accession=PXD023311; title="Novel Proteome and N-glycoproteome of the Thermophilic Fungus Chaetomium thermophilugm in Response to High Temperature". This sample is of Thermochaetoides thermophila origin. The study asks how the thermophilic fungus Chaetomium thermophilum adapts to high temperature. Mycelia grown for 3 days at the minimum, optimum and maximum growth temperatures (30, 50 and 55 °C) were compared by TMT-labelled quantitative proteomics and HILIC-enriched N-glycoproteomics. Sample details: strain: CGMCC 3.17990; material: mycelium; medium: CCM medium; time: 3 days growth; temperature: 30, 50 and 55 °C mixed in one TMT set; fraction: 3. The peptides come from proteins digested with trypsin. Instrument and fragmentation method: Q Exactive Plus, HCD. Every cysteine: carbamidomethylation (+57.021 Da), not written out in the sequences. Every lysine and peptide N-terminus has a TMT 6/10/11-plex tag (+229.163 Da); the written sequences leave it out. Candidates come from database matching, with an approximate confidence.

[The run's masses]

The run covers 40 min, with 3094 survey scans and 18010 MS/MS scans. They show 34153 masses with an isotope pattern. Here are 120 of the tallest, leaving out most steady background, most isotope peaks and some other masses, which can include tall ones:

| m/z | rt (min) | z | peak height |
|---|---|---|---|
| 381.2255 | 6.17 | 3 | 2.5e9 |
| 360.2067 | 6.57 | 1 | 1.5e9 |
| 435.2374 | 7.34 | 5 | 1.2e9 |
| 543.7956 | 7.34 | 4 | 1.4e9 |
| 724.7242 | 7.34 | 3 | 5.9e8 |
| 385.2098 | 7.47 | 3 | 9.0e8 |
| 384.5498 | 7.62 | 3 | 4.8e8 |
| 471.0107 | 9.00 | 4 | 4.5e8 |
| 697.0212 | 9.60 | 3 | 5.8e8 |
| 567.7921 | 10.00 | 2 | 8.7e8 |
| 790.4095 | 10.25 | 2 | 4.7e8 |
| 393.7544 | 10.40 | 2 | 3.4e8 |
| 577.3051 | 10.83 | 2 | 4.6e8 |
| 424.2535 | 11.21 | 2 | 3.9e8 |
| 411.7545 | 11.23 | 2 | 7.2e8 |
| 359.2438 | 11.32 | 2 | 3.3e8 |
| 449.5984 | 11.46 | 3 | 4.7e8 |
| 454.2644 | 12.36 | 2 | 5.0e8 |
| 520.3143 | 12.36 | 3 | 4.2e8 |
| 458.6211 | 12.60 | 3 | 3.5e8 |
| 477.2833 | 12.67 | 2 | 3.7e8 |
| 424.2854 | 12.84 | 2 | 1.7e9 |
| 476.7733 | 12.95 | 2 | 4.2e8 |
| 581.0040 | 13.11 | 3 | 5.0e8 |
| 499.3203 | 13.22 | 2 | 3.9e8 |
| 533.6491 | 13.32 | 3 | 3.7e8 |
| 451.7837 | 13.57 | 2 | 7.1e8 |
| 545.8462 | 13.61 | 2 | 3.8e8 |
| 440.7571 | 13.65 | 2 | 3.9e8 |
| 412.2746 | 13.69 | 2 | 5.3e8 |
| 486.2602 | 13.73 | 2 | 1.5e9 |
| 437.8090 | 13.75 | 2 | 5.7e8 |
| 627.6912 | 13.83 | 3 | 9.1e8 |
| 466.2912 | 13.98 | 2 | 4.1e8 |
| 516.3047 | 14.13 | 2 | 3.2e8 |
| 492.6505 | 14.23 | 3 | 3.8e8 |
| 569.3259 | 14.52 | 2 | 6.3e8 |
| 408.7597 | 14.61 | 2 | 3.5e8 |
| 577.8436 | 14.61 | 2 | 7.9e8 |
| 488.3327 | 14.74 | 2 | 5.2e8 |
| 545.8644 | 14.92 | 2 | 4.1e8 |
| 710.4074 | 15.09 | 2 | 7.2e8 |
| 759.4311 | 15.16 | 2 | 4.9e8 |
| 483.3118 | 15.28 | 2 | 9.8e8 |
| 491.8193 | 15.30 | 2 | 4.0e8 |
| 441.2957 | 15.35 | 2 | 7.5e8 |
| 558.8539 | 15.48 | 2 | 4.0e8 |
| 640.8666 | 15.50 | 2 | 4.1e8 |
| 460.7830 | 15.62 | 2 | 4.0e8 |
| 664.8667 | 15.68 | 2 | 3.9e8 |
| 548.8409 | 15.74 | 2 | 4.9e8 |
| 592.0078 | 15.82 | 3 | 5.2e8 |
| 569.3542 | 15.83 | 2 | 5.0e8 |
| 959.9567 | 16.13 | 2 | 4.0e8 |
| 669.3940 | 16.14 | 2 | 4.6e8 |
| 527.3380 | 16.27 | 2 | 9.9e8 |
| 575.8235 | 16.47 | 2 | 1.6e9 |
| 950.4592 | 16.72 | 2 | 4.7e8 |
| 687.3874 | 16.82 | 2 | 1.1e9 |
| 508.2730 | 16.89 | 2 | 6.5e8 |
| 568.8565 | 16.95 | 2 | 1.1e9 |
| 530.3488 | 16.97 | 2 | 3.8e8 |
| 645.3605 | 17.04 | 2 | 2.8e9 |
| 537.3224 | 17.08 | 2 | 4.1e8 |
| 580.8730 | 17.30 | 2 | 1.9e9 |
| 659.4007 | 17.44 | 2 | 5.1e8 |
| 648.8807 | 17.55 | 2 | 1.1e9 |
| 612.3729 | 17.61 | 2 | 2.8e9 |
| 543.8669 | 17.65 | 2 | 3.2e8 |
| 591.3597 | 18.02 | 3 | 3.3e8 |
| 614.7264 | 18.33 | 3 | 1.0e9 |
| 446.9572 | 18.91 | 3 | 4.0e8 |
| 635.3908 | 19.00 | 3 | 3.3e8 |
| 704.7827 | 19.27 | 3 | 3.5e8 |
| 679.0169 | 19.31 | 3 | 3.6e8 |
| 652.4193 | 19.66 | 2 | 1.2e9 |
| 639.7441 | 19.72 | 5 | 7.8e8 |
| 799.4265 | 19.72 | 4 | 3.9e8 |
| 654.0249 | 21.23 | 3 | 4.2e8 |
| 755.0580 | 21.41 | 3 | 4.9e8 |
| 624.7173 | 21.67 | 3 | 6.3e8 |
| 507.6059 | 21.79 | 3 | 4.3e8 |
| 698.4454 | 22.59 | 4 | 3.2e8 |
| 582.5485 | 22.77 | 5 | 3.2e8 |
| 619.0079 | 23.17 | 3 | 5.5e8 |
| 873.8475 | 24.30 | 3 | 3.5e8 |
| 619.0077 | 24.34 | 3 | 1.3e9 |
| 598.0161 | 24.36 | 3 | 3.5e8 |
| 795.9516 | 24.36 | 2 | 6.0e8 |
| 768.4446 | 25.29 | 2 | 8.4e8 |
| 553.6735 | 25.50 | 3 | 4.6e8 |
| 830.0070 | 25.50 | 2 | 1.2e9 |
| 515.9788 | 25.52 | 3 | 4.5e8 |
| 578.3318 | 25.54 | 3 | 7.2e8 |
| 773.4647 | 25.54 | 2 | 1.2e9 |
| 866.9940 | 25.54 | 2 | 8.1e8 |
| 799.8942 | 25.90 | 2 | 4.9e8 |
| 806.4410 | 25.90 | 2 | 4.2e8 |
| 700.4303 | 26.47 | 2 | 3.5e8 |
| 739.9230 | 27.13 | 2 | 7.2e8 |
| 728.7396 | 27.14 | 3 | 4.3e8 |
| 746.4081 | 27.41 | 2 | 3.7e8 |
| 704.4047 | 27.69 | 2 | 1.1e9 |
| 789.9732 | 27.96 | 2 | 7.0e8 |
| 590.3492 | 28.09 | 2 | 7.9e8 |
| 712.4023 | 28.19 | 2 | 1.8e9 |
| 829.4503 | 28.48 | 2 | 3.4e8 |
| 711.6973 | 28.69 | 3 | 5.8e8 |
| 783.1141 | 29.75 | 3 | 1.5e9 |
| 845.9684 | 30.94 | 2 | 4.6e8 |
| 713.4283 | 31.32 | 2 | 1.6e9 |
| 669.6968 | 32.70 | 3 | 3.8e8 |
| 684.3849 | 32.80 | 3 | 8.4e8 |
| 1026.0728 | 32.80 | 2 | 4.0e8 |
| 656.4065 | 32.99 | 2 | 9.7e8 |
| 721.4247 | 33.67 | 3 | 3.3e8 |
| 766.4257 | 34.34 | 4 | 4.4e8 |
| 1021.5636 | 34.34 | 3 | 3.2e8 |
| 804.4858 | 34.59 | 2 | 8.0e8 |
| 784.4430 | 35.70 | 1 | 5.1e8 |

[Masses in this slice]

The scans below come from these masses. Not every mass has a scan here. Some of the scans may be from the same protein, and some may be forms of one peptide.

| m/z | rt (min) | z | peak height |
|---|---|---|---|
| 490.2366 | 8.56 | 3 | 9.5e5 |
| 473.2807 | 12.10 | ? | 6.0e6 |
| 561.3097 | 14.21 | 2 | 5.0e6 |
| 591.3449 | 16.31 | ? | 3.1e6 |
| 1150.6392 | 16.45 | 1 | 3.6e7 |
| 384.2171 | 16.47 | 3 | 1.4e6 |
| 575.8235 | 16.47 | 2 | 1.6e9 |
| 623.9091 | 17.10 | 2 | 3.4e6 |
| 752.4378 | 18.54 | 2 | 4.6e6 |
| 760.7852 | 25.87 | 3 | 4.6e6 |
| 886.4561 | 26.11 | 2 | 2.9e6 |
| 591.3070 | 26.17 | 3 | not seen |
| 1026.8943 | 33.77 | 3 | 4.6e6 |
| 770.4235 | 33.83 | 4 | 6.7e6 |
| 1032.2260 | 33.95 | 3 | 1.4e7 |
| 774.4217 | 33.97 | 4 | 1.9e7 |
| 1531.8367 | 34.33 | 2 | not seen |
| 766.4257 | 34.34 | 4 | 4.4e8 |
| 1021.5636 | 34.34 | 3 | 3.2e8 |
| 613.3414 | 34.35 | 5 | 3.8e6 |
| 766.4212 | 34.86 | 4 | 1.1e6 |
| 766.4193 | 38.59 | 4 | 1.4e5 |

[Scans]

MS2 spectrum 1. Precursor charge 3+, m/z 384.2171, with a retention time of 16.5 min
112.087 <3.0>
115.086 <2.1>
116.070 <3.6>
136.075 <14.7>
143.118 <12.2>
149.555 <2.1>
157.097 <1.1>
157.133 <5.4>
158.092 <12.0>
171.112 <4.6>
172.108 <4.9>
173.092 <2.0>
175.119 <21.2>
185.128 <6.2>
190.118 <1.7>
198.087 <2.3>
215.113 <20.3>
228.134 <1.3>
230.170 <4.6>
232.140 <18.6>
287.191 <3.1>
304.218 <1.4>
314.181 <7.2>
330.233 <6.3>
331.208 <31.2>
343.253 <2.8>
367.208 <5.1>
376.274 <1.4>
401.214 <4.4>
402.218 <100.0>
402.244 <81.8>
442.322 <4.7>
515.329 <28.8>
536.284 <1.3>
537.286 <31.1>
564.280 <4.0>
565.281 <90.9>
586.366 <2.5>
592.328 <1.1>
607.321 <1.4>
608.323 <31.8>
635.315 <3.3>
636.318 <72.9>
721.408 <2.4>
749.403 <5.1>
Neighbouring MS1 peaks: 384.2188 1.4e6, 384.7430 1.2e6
What each peak is:
y1: 175.12
y2: 232.14
y3: 331.21
y4: 402.24
y5: 515.33
y6: 586.37
b1: 287.19
b2: 402.22
b3: 565.28
b4: 636.32
b5: 749.40
y1-NH3: 158.09
y2-NH3: 215.11
y3-NH3: 314.18
a3: 537.29
a4: 608.32
a5: 721.41
int(AV-CO): 143.12
int(VG): 157.10
int(AI-CO): 157.13
int(AV): 171.11
int(AI): 185.13
int(AVG): 228.13
imm. R-NH3: 112.09
imm. Y: 136.08
intact tag: 230.17
Candidate: GDYAIAVGR
Confidence: very strong, 99%
Source protein: Nucleoside diphosphate kinase (CTHT_0064950, G0SG41, Chaetomium thermophilum)

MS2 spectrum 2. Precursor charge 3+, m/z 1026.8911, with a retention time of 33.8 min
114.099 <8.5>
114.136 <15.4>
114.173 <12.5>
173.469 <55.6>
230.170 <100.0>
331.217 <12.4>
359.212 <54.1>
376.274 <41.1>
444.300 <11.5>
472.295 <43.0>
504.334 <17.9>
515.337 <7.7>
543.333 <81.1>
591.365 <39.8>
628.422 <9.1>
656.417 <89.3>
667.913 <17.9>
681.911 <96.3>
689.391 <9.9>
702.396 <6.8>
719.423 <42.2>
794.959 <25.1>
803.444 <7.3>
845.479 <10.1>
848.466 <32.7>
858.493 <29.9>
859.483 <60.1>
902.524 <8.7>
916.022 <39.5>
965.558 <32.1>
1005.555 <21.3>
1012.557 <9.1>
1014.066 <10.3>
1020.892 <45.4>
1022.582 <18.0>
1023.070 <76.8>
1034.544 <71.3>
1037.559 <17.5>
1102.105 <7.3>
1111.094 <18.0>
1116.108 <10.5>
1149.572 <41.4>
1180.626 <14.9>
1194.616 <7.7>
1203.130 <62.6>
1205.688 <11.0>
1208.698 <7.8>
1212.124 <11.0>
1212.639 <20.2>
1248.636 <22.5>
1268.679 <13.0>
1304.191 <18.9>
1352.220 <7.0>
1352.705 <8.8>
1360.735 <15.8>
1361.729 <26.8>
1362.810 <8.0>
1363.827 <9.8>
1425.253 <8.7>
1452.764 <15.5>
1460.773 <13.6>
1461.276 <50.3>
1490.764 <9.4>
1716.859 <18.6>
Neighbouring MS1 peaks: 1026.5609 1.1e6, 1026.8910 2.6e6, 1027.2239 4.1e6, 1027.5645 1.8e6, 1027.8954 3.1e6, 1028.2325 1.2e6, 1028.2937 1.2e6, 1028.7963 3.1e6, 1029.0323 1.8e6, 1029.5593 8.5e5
What each peak is:
y1: 376.27
y2: 504.33
y3: 591.37
y4: 719.42
y5: 848.47
y6: 1034.54
y7: 1149.57
y8: 1248.64
y9: 1361.73
y10: 1490.76
y12: 1716.86
y13++: 1037.56
y14++: 1111.09
y15++: 1212.12
y16++: 1268.68
y17++: 1304.19
y18++: 1360.74
b1: 359.21
b2: 472.30
b3: 543.33
b4: 656.42
b5: 858.49
b6: 1005.56
b7: 1362.81
b7++: 681.91
b9++: 794.96
b10++: 859.48
b11++: 916.02
b12++: 965.56
b13++: 1023.07
b14++: 1116.11
b15++: 1180.63
y4-NH3: 702.40
y15-H2O++: 1203.13
b13-H2O++: 1014.07
a1: 331.22
a2: 444.30
a3: 515.34
a4: 628.42
precursor-H2O+++: 1020.89
intact tag: 230.17
Candidate: EIALW(ox)FKPEELVDWEQSQK
Confidence: strong, 90%
Source protein: Nucleoside diphosphate kinase (CTHT_0064950, G0SG41, Chaetomium thermophilum)

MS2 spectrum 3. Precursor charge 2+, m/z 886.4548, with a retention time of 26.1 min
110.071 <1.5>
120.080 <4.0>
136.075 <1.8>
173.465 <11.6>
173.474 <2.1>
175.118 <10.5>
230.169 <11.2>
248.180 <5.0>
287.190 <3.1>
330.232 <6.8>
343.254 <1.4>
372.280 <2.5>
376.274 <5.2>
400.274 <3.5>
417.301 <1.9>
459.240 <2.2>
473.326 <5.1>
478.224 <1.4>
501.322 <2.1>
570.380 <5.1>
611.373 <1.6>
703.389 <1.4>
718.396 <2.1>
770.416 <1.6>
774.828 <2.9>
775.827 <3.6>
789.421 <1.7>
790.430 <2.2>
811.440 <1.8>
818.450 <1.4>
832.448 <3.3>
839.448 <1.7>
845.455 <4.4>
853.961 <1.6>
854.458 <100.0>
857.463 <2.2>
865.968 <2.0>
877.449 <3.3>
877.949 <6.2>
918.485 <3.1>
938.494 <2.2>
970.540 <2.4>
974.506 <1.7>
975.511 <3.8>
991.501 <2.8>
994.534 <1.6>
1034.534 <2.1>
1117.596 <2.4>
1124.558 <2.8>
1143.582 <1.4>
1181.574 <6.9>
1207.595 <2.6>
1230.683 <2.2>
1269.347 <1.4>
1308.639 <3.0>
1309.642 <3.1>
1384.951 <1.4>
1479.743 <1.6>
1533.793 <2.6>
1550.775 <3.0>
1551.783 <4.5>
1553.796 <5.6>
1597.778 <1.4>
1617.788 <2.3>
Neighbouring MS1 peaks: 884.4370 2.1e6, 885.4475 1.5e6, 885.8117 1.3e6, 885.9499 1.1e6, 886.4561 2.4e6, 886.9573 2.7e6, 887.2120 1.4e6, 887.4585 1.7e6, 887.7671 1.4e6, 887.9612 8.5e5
What each peak is:
y1: 175.12
y4: 478.22
y8: 938.49
y10: 1124.56
b1: 287.19
b2: 400.27
b3: 501.32
b8: 1034.53
b13: 1597.78
y11-CH4SO: 1207.60
y12-CH4SO: 1308.64
b6-CH4SO: 770.42
b8-CH4SO: 970.54
b10-CH4SO: 1230.68
b13-CH4SO: 1533.79
a2: 372.28
a3: 473.33
precursor-CH4SO++: 854.46
precursor-H2O++: 877.45
precursor-NH3++: 877.95
imm. F: 120.08
intact tag: 230.17
y12-CH4SO iso1: 1309.64
Candidate: GLTM(ox)GESLFLSTDR
Confidence: very strong, 99%
Source protein: Ribosomal protein S8-like protein (CTHT_0055170, G0SBX8, Chaetomium thermophilum)

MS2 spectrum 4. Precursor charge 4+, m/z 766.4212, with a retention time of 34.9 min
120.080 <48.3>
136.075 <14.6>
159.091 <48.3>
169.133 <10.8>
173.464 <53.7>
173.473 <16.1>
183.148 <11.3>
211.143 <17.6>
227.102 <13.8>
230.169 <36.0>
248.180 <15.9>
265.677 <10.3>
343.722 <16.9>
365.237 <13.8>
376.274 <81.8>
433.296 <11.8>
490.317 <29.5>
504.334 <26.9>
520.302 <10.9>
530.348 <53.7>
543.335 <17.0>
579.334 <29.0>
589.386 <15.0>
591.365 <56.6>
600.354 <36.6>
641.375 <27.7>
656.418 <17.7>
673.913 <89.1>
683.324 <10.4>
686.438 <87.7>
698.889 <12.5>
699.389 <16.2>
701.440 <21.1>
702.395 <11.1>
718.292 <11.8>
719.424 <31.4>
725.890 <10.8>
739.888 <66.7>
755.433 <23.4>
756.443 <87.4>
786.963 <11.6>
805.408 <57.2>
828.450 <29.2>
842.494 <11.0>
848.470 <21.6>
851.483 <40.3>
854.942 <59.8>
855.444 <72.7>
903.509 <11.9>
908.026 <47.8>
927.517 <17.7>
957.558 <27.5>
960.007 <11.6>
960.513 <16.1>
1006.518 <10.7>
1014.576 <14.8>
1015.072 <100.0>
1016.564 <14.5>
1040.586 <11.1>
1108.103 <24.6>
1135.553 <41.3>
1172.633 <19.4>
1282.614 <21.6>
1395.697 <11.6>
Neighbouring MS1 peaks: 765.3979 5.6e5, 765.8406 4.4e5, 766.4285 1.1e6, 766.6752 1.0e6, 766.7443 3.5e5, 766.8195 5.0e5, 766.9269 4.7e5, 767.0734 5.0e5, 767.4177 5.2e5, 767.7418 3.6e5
Compared with scan 2, the neutral mass is about 16.00 Da lighter. Recurring here: that scan's b3, b4, y1, y2, y3, y4 and y5. Shifted by that mass, divided by the ion's charge: that scan's b5 to 842.49, b7++ to 673.91, b9++ to 786.96, b10++ to 851.48, b11++ to 908.03.
What each peak is:
y1: 376.27
y2: 504.33
y3: 591.37
y4: 719.42
y5: 848.47
b3: 543.34
b4: 656.42
b5: 842.49
b7++: 673.91
b9++: 786.96
b10++: 851.48
b11++: 908.03
b12++: 957.56
b13++: 1015.07
b14++: 1108.10
b15++: 1172.63
y4-NH3: 702.40
int(PEELVD): 683.32
imm. F: 120.08
imm. W: 159.09
intact tag: 230.17
Candidate: EIALWFKPEELVDWEQSQK
Confidence: very strong, 99%
Source protein: Nucleoside diphosphate kinase (CTHT_0064950, G0SG41, Chaetomium thermophilum)

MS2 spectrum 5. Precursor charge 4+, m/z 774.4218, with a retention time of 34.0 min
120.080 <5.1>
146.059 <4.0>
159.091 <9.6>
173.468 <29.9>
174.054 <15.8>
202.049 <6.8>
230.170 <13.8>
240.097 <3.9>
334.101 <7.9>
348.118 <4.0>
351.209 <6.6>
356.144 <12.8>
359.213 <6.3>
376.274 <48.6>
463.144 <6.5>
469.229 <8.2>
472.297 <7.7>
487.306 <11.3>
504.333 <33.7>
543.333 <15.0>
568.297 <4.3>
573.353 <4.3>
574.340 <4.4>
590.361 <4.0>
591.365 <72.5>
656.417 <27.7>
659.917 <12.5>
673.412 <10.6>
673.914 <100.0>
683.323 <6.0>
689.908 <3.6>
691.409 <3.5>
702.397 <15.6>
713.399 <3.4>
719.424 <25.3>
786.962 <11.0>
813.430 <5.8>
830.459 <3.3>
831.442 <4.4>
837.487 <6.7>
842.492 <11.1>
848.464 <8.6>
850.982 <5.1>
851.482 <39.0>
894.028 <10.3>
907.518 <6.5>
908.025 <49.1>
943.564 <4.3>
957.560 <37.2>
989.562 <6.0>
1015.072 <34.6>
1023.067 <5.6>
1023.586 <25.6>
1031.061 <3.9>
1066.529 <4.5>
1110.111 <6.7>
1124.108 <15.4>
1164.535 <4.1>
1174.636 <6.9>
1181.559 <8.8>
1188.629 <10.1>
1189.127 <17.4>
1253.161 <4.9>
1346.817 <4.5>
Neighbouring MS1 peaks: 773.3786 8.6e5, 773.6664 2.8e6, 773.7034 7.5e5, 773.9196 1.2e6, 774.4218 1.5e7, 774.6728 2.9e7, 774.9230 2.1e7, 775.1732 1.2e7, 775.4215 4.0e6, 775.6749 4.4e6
Relative to scan 4, this peptide measures about 32.00 Da heavier. Shared peaks include that scan's b11++, b12++, b13++, y1, y2, y3, y4 and y5. Shifted by that mass, divided by the ion's charge: that scan's b14++ to 1124.11, b15++ to 1188.63.
What each peak is:
y1: 376.27
y2: 504.33
y3: 591.37
y4: 719.42
y5: 848.46
y6: 1066.53
y7: 1181.56
b1: 359.21
b2: 472.30
b3: 543.33
b4: 656.42
b5: 842.49
b6: 989.56
b7: 1346.82
b7++: 673.91
b9++: 786.96
b10++: 851.48
b11++: 908.03
b12++: 957.56
b13++: 1015.07
b14++: 1124.11
b15++: 1188.63
y2-NH3: 487.31
y3-H2O: 573.35
y3-NH3: 574.34
y4-NH3: 702.40
y4-H2O++: 351.21
y5-H2O: 830.46
y5-NH3: 831.44
y7-NH3: 1164.54
int(DW(diox)): 334.10
int(W(diox)E): 348.12
int(PEE): 356.14
int(DW(diox)E): 463.14
int(PEEL): 469.23
int(PEELV): 568.30
int(PEELVD): 683.32
int(WFK): 691.41
int(KPEE): 713.40
imm. F: 120.08
imm. W: 159.09
intact tag: 230.17
b15++ iso1: 1189.13
Candidate: EIALWFKPEELVDW(diox)EQSQK
Confidence: strong, 90%
Source protein: Nucleoside diphosphate kinase (CTHT_0064950, G0SG41, Chaetomium thermophilum)

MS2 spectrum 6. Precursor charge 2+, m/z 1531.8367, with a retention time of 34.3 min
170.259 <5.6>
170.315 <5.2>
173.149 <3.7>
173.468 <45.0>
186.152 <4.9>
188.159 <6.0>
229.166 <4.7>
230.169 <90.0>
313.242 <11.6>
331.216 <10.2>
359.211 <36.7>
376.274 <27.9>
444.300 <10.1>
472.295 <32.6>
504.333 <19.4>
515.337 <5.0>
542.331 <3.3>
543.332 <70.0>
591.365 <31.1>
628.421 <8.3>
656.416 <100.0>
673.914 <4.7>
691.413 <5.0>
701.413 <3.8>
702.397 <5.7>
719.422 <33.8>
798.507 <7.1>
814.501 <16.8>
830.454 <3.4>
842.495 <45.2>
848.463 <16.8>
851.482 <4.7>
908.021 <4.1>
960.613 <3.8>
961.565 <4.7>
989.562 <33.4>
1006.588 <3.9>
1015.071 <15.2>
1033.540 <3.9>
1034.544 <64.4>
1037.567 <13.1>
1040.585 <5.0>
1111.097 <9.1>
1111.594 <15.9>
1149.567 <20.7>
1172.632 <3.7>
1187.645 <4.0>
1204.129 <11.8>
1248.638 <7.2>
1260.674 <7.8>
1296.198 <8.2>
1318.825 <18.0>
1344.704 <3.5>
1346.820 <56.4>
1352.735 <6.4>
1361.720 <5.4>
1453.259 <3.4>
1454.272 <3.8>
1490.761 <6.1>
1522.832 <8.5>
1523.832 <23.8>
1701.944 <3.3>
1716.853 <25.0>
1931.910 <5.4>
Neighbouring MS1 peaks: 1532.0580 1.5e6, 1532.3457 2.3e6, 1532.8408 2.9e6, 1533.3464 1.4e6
The same neutral mass as scan 4, at another charge. Shared peaks include that scan's b11++, b13++, b15++, y1, y2, y3, y4 and y5.
What each peak is:
y1: 376.27
y2: 504.33
y3: 591.37
y4: 719.42
y5: 848.46
y6: 1034.54
y7: 1149.57
y8: 1248.64
y9: 1361.72
y10: 1490.76
y12: 1716.85
y13++: 1037.57
y14++: 1111.10
y15++: 1204.13
y16++: 1260.67
y17++: 1296.20
y18++: 1352.74
b1: 359.21
b2: 472.30
b3: 543.33
b4: 656.42
b5: 842.50
b6: 989.56
b7: 1346.82
b10: 1701.94
b10++: 851.48
b11++: 908.02
b13++: 1015.07
b15++: 1172.63
y4-H2O: 701.41
y4-NH3: 702.40
y5-H2O: 830.45
y9-NH3: 1344.70
a1: 331.22
a2: 444.30
a3: 515.34
a4: 628.42
a5: 814.50
a6: 961.57
a7: 1318.83
precursor-H2O++: 1522.83
int(WFK): 691.41
intact tag: 230.17
y14++ iso1: 1111.59
Candidate: EIALWFKPEELVDWEQSQK
Confidence: very strong, 99%
Source protein: Nucleoside diphosphate kinase (CTHT_0064950, G0SG41, Chaetomium thermophilum)

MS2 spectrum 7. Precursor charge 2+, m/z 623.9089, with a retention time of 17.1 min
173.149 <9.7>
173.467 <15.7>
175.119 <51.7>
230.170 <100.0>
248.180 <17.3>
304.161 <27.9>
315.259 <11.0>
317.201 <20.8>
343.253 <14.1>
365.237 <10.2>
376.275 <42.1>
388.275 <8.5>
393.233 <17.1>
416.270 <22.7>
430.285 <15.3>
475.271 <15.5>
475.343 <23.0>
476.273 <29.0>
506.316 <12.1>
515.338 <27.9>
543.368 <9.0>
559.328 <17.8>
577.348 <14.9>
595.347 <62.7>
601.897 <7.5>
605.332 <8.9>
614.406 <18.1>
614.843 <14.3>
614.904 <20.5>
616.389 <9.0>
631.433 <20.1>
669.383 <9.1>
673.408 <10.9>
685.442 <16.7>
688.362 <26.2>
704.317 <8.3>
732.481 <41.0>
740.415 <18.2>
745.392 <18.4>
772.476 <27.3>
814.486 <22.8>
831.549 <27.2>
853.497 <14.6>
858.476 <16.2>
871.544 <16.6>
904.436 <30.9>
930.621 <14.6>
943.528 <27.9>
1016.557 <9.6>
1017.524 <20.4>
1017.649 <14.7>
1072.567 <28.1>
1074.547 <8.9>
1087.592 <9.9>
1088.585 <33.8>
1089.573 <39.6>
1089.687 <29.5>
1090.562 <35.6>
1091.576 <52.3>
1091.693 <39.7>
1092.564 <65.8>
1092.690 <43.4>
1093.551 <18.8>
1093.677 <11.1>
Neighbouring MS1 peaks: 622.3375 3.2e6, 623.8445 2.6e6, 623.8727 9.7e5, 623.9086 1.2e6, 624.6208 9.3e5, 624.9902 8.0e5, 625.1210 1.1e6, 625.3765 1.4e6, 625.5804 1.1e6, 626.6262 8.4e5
What each peak is:
y1: 376.28
y2: 475.34
y4: 631.43
y5: 732.48
y6: 831.55
y7: 930.62
b1: 317.20
b2: 416.27
b3: 515.34
b4: 616.39
b5: 673.41
b6: 772.48
b7: 871.54
y4-NH3: 614.41
a2: 388.28
precursor-H2O++: 614.90
intact tag: 230.17
Candidate: SVVTGVVK
Confidence: very strong, 99%
Source protein: Histone deacetylase (CTHT_0004840, G0RXZ5, Chaetomium thermophilum)
Likely also present: LSIAAEEER [z=2] - y1 175.12, y2 304.16, b2 430.29, b3 543.37, b5 685.44, y6 704.32, b6 814.49, y8 904.44, b7 943.53, b8 1072.57

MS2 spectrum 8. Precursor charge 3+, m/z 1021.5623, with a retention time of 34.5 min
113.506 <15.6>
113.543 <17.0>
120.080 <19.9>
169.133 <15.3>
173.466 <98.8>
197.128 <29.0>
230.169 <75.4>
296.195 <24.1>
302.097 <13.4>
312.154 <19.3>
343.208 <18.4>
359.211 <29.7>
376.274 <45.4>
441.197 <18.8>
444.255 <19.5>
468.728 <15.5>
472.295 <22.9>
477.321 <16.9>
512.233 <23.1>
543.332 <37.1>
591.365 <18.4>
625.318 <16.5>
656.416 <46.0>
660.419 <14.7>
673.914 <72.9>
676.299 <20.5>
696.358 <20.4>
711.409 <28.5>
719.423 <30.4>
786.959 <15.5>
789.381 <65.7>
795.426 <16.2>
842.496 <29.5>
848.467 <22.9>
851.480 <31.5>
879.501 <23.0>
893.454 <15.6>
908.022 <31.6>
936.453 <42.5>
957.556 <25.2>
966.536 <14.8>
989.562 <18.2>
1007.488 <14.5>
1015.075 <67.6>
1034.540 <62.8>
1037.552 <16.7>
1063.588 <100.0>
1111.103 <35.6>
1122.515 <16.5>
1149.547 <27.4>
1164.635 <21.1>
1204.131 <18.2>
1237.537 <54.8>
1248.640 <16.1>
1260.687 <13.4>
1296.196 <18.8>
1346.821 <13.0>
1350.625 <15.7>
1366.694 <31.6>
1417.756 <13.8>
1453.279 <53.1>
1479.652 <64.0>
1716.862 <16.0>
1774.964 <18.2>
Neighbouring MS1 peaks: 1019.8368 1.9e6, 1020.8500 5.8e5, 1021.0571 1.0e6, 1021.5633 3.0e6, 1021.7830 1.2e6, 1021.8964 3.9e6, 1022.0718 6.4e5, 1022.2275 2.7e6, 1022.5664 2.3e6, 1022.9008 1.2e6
Same neutral mass as scan 6, at another charge and at about the same time. The peaks in common include that scan's y6, y8, y12, y13++, y14++, y15++, y16++ and y17++.
What each peak is:
y1: 376.27
y3: 591.37
y4: 719.42
y5: 848.47
y6: 1034.54
y8: 1248.64
y12: 1716.86
y13++: 1037.55
y14++: 1111.10
y15++: 1204.13
y16++: 1260.69
y17++: 1296.20
b1: 359.21
b2: 472.30
b3: 543.33
b4: 656.42
b5: 842.50
b6: 989.56
b7: 1346.82
b7++: 673.91
b9++: 786.96
b10++: 851.48
b11++: 908.02
b12++: 957.56
b13++: 1015.08
imm. F: 120.08
intact tag: 230.17
Candidate: EIALWFKPEELVDWEQSQK
Confidence: very strong, 99%
Source protein: Nucleoside diphosphate kinase (CTHT_0064950, G0SG41, Chaetomium thermophilum)

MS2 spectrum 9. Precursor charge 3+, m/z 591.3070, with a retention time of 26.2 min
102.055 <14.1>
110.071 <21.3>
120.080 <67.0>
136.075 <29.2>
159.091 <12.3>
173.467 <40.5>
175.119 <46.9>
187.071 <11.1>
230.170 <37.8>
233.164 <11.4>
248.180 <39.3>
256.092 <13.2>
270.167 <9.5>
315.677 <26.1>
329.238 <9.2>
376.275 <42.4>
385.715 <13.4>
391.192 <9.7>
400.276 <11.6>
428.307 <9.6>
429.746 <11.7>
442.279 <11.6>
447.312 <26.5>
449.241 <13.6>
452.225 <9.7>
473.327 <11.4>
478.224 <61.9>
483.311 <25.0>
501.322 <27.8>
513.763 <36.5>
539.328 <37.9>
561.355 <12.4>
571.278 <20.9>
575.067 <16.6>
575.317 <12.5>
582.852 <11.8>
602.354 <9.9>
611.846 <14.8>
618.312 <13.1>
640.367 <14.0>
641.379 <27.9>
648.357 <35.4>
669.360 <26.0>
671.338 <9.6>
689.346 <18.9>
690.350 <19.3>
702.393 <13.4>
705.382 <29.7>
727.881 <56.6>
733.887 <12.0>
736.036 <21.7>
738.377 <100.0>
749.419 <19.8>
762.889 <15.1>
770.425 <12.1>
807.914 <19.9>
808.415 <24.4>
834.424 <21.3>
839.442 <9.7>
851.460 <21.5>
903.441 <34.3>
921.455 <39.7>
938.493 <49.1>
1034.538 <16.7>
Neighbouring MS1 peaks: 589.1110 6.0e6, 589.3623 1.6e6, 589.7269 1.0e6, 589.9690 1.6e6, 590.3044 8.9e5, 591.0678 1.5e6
Same neutral mass as scan 3, in a different charge state and at about the same time. The peaks in common include scan 3's b2, b3, b8, y1, y4 and y8.
What each peak is:
y1: 175.12
y3: 391.19
y4: 478.22
y6: 738.38
y7: 851.46
y8: 938.49
b2: 400.28
b3: 501.32
b4: 648.36
b5: 705.38
b6: 834.42
b7: 921.46
b8: 1034.54
b3-H2O: 483.31
b5-CH4SO: 641.38
b6-CH4SO: 770.43
b7-H2O: 903.44
a3: 473.33
int(FLST): 449.24
imm. E: 102.06
imm. F: 120.08
intact tag: 230.17
Candidate: GLTM(ox)GESLFLSTDR
Confidence: very strong, 99%
Source protein: Ribosomal protein S8-like protein (CTHT_0055170, G0SBX8, Chaetomium thermophilum)

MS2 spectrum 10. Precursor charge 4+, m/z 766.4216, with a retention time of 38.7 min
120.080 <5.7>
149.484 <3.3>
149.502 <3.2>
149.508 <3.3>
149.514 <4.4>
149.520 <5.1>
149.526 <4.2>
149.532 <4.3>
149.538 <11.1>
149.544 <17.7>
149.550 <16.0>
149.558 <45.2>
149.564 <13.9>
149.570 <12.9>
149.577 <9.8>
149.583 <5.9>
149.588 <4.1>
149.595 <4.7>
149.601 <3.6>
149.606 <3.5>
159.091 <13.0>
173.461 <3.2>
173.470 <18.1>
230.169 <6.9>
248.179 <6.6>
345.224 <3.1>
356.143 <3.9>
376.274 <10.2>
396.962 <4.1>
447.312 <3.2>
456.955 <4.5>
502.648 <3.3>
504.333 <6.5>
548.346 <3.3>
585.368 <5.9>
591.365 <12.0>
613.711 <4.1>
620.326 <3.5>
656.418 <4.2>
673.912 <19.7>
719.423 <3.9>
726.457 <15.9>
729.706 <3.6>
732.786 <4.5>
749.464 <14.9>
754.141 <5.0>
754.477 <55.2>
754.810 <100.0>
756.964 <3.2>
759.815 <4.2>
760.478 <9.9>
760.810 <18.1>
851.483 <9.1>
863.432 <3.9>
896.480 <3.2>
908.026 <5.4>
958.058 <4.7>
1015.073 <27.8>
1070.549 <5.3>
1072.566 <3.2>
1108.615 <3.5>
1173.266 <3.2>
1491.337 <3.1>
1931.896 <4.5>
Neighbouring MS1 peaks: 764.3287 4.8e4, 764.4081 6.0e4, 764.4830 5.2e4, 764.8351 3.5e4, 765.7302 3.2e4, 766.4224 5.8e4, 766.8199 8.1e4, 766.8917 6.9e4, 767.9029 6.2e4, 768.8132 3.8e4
Same neutral mass as scan 6, in a different charge state, but 4 min later. The peaks in common include scan 6's b4, b10++, b11++, b13++, y1, y2, y3 and y4.
What each peak is:
y1: 376.27
y2: 504.33
y3: 591.37
y4: 719.42
b4: 656.42
b7++: 673.91
b10++: 851.48
b11++: 908.03
b13++: 1015.07
imm. F: 120.08
imm. W: 159.09
intact tag: 230.17
Candidate: EIALWFKPEELVDWEQSQK
Confidence: very strong, 99%
Source protein: Nucleoside diphosphate kinase (CTHT_0064950, G0SG41, Chaetomium thermophilum)

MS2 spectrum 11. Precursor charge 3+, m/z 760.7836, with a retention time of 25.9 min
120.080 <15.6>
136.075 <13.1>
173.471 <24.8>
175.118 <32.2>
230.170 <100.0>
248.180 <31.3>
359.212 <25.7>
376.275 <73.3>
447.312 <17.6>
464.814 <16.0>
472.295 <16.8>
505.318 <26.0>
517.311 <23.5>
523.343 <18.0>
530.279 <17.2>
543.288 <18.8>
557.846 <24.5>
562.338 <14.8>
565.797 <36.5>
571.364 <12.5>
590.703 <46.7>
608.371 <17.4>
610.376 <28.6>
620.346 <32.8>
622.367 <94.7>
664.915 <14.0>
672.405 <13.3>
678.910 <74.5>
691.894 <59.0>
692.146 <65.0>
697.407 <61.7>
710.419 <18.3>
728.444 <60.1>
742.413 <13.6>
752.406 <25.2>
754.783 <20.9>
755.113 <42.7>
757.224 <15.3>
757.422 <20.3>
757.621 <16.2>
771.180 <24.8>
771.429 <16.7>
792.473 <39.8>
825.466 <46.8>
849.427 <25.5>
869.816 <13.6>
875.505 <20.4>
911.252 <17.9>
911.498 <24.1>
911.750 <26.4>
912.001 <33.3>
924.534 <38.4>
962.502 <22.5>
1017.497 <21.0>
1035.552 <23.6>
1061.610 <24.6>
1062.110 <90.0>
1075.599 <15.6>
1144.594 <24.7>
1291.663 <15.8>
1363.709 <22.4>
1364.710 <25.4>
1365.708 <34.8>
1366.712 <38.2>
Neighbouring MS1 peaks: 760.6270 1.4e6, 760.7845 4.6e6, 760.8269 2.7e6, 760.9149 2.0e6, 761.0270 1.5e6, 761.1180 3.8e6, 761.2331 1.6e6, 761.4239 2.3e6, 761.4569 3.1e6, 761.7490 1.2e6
What each peak is:
y1: 376.28
y2: 523.34
y3: 610.38
y4: 697.41
y5: 825.47
y6: 924.53
b1: 359.21
b2: 472.30
b3: 571.36
b4++: 464.81
b6++: 557.85
b7++: 622.37
b8++: 678.91
b9++: 728.44
b10++: 792.47
precursor-H2O+++: 754.78
precursor-NH3+++: 755.11
imm. F: 120.08
intact tag: 230.17
Candidate: ELVKGEEIVQSSFK
Confidence: very strong, 99%
Source protein: DNA damage-binding protein 1 (CTHT_0036510, G0S7D9, Chaetomium thermophilum)
Likely also present: FGNATELLAAER [z=2] - y1 175.12, y6 672.41, b6 849.43, b8 1075.60, y11 1144.59

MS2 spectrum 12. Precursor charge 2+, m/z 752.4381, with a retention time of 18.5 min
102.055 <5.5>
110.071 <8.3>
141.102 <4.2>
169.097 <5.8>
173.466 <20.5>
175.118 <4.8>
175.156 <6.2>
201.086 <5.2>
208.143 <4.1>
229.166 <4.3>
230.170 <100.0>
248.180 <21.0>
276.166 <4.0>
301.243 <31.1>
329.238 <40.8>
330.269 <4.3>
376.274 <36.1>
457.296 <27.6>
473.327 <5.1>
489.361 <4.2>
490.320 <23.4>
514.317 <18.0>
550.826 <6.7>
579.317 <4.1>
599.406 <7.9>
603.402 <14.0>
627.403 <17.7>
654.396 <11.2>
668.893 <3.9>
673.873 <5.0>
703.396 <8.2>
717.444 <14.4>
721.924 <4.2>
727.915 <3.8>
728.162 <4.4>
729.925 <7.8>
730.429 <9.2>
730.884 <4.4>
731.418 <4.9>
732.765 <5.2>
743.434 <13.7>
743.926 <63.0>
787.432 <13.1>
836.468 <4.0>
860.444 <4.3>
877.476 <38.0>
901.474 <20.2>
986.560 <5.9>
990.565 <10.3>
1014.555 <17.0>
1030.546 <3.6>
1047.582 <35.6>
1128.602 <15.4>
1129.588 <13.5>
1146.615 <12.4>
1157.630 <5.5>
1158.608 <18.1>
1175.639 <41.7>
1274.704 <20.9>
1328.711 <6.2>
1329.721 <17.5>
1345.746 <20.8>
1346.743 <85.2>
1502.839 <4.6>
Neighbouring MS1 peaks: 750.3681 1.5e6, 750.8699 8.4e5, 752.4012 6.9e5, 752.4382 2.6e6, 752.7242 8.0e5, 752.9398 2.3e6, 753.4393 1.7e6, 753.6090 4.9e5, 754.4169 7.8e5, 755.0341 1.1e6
What each peak is:
y1: 376.27
y2: 490.32
y3: 603.40
y4: 717.44
y5: 877.48
y6: 990.57
y7: 1047.58
y8: 1175.64
b1: 329.24
b2: 457.30
b3: 514.32
b4: 627.40
b5: 787.43
b6: 901.47
b7: 1014.56
b8: 1128.60
y5-NH3: 860.44
y7-NH3: 1030.55
y8-NH3: 1158.61
a1: 301.24
a4: 599.41
a7: 986.56
precursor-H2O++: 743.43
precursor-NH3++: 743.93
intact tag: 230.17
Candidate: VQGICNLNK
Confidence: very strong, 99%
Source protein: Lysyl-tRNA synthetase (CTHT_0073570, G0SHW1, Chaetomium thermophilum)

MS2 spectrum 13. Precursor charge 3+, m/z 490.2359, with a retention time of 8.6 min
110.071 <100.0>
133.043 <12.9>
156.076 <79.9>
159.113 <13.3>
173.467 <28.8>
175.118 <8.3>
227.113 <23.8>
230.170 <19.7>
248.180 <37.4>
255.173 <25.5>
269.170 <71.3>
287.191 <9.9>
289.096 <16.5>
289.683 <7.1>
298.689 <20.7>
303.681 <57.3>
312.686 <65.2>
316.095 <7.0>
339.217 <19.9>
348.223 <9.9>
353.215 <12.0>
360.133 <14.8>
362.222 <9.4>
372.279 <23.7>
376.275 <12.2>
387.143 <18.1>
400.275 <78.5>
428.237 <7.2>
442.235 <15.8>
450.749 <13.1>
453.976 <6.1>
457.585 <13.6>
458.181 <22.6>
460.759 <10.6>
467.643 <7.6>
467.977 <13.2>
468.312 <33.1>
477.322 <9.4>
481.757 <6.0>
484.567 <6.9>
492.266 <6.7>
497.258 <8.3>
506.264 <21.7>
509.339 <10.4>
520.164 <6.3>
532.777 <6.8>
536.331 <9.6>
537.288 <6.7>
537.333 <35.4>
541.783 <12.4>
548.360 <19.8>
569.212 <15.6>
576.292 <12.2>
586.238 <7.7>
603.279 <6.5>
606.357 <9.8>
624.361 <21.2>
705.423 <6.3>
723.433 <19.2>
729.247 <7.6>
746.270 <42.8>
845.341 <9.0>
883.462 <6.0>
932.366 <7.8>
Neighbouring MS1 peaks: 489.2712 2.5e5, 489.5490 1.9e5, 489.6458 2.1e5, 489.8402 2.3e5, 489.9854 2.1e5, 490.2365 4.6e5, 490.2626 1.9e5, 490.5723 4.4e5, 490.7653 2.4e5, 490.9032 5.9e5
What each peak is:
y1: 156.08
y2: 227.11
y3: 387.14
y4: 458.18
y5: 586.24
y6: 746.27
y7: 845.34
y8: 932.37
b1: 287.19
b2: 400.28
b3: 537.33
b3++: 269.17
b4: 624.36
b4++: 312.69
b5: 723.43
b5++: 362.22
b6: 883.46
b6++: 442.24
b7++: 506.26
b8++: 541.78
y5-NH3: 569.21
y6-NH3: 729.25
b4-H2O: 606.36
b4-H2O++: 303.68
b5-H2O: 705.42
b5-H2O++: 353.22
b7-H2O++: 497.26
b8-H2O++: 532.78
a2: 372.28
a3: 509.34
int(CQ): 289.10
int(CQA): 360.13
int(CQAC): 520.16
imm. H: 110.07
imm. C(cam): 133.04
intact tag: 230.17
Candidate: GIHSVCQACAH
Confidence: very strong, 99%
Source protein: Ribosomal protein S8-like protein (CTHT_0055170, G0SBX8, Chaetomium thermophilum)

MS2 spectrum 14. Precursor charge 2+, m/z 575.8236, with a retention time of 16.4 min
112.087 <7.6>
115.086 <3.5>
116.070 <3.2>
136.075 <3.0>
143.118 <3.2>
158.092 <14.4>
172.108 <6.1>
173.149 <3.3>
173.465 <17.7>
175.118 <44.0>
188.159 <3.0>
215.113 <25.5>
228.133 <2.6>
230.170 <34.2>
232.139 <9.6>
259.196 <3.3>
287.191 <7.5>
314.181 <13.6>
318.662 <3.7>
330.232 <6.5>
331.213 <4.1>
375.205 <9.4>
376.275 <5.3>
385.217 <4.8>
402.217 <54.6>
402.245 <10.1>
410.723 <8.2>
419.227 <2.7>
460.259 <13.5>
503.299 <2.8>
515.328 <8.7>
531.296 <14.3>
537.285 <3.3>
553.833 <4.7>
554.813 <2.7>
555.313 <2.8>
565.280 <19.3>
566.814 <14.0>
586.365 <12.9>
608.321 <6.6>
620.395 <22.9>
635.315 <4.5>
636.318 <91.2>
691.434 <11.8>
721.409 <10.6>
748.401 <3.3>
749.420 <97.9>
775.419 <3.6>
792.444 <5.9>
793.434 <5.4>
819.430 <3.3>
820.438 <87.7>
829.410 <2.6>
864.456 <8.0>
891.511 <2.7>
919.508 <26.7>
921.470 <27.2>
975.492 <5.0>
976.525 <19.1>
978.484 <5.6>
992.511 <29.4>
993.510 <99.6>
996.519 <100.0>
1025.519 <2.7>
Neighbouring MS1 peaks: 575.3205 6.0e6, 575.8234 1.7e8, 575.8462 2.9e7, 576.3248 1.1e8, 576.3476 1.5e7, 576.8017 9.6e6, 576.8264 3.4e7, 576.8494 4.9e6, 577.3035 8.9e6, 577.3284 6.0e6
The same neutral mass as scan 1, in a different charge state and at about the same time. The peaks in common include scan 1's b2, b3, b4, y1, y2, y4, y5 and y6.
What each peak is:
y1: 175.12
y2: 232.14
y4: 402.25
y5: 515.33
y6: 586.37
y8: 864.46
b1: 287.19
b2: 402.22
b3: 565.28
b4: 636.32
b6: 820.44
b7: 919.51
b8: 976.53
y1-NH3: 158.09
y2-NH3: 215.11
y3-NH3: 314.18
y4-NH3: 385.22
a1: 259.20
a3: 537.29
a4: 608.32
a6: 792.44
a7: 891.51
precursor-H2O++: 566.81
int(AVG): 228.13
int(YAIA): 419.23
imm. R-NH3: 112.09
imm. Y: 136.08
intact tag: 230.17
Candidate: GDYAIAVGR
Confidence: very strong, 99%
Source protein: Nucleoside diphosphate kinase (CTHT_0064950, G0SG41, Chaetomium thermophilum)

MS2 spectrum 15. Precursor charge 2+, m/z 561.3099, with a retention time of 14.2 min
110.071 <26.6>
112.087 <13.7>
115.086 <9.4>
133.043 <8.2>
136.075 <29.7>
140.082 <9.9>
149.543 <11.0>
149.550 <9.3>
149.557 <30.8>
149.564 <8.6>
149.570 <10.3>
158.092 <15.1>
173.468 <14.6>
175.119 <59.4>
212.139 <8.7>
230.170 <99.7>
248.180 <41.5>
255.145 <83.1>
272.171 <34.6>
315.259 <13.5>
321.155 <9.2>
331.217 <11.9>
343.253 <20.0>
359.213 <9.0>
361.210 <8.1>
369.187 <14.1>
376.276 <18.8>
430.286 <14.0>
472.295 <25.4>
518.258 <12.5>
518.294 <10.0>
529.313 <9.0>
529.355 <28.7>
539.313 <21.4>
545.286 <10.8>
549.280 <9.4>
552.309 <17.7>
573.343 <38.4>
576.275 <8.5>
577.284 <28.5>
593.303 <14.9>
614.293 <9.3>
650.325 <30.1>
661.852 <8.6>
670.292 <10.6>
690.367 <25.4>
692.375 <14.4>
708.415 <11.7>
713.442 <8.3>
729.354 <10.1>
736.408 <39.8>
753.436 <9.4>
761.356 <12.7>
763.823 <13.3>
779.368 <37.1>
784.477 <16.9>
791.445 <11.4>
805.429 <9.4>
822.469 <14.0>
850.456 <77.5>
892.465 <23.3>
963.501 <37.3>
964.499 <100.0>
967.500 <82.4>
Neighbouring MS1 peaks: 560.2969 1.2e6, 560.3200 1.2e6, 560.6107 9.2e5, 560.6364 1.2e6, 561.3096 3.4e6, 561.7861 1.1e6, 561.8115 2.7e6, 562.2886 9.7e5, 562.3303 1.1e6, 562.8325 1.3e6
What each peak is:
y1: 175.12
y2: 272.17
y4: 549.28
y5: 650.33
y6: 779.37
b1: 343.25
b2: 472.30
b3: 573.34
b4: 736.41
b5: 850.46
y1-NH3: 158.09
y2-NH3: 255.15
y3-NH3: 369.19
y6-H2O: 761.36
a1: 315.26
a4: 708.42
precursor-H2O++: 552.31
imm. R-NH3: 112.09
imm. Y: 136.08
intact tag: 230.17
Candidate: LETYNPR
Confidence: very strong, 99%
Source protein: Lon protease homolog 2, peroxisomal (CTHT_0033370, G0S5R7, Chaetomium thermophilum)
Likely also present: TVVPSAYR [z=2] - b2 430.29, b3 529.36, y5 593.30, y6 692.38, b5 713.44, b6 784.48, y7 791.45

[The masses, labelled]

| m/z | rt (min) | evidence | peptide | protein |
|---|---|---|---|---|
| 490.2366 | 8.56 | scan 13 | GIHSVCQACAH | Ribosomal protein S8-like protein (G0SBX8) |
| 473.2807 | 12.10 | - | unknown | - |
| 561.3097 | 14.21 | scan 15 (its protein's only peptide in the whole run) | LETYNPR | Lon protease homolog 2, peroxisomal (G0S5R7) (rests on one peptide) |
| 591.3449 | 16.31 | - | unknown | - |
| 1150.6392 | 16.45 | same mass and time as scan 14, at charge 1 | GDYAIAVGR | Nucleoside diphosphate kinase (G0SG41) |
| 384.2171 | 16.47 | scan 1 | GDYAIAVGR | Nucleoside diphosphate kinase (G0SG41) |
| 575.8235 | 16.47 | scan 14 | GDYAIAVGR | Nucleoside diphosphate kinase (G0SG41) |
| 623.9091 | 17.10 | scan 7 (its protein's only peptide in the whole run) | SVVTGVVK | Histone deacetylase (G0RXZ5) (rests on one peptide) |
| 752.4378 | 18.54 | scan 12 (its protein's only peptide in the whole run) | VQGICNLNK | Lysyl-tRNA synthetase (G0SHW1) (rests on one peptide) |
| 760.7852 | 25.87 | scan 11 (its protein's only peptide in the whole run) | ELVKGEEIVQSSFK | DNA damage-binding protein 1 (G0S7D9) (rests on one peptide) |
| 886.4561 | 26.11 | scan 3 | GLTM(ox)GESLFLSTDR | Ribosomal protein S8-like protein (G0SBX8) |
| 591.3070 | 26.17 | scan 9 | GLTM(ox)GESLFLSTDR | Ribosomal protein S8-like protein (G0SBX8) |
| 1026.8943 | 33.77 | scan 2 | EIALW(ox)FKPEELVDWEQSQK | Nucleoside diphosphate kinase (G0SG41) |
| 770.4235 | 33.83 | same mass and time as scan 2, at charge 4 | EIALW(ox)FKPEELVDWEQSQK | Nucleoside diphosphate kinase (G0SG41) |
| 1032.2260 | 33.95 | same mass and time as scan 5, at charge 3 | EIALWFKPEELVDW(diox)EQSQK | Nucleoside diphosphate kinase (G0SG41) |
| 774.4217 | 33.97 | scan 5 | EIALWFKPEELVDW(diox)EQSQK | Nucleoside diphosphate kinase (G0SG41) |
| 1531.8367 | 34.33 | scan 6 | EIALWFKPEELVDWEQSQK | Nucleoside diphosphate kinase (G0SG41) |
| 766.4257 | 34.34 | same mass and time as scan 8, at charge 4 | EIALWFKPEELVDWEQSQK | Nucleoside diphosphate kinase (G0SG41) |
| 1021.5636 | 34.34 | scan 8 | EIALWFKPEELVDWEQSQK | Nucleoside diphosphate kinase (G0SG41) |
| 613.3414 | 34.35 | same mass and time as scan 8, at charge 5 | EIALWFKPEELVDWEQSQK | Nucleoside diphosphate kinase (G0SG41) |
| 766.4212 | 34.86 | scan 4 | EIALWFKPEELVDWEQSQK | Nucleoside diphosphate kinase (G0SG41) |
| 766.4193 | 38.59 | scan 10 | EIALWFKPEELVDWEQSQK | Nucleoside diphosphate kinase (G0SG41) |

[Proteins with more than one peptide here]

- Scans 1, 2, 4, 5, 6, 8, 10 and 14: 2 peptides of Nucleoside diphosphate kinase (CTHT_0064950, G0SG41, Chaetomium thermophilum). These scans cover residues 106-114 and 129-147 of its 152 residues.
- Scans 3, 9 and 13: 2 peptides of Ribosomal protein S8-like protein (CTHT_0055170, G0SBX8, Chaetomium thermophilum). These scans cover residues 2-12 and 126-139 of its 161 residues.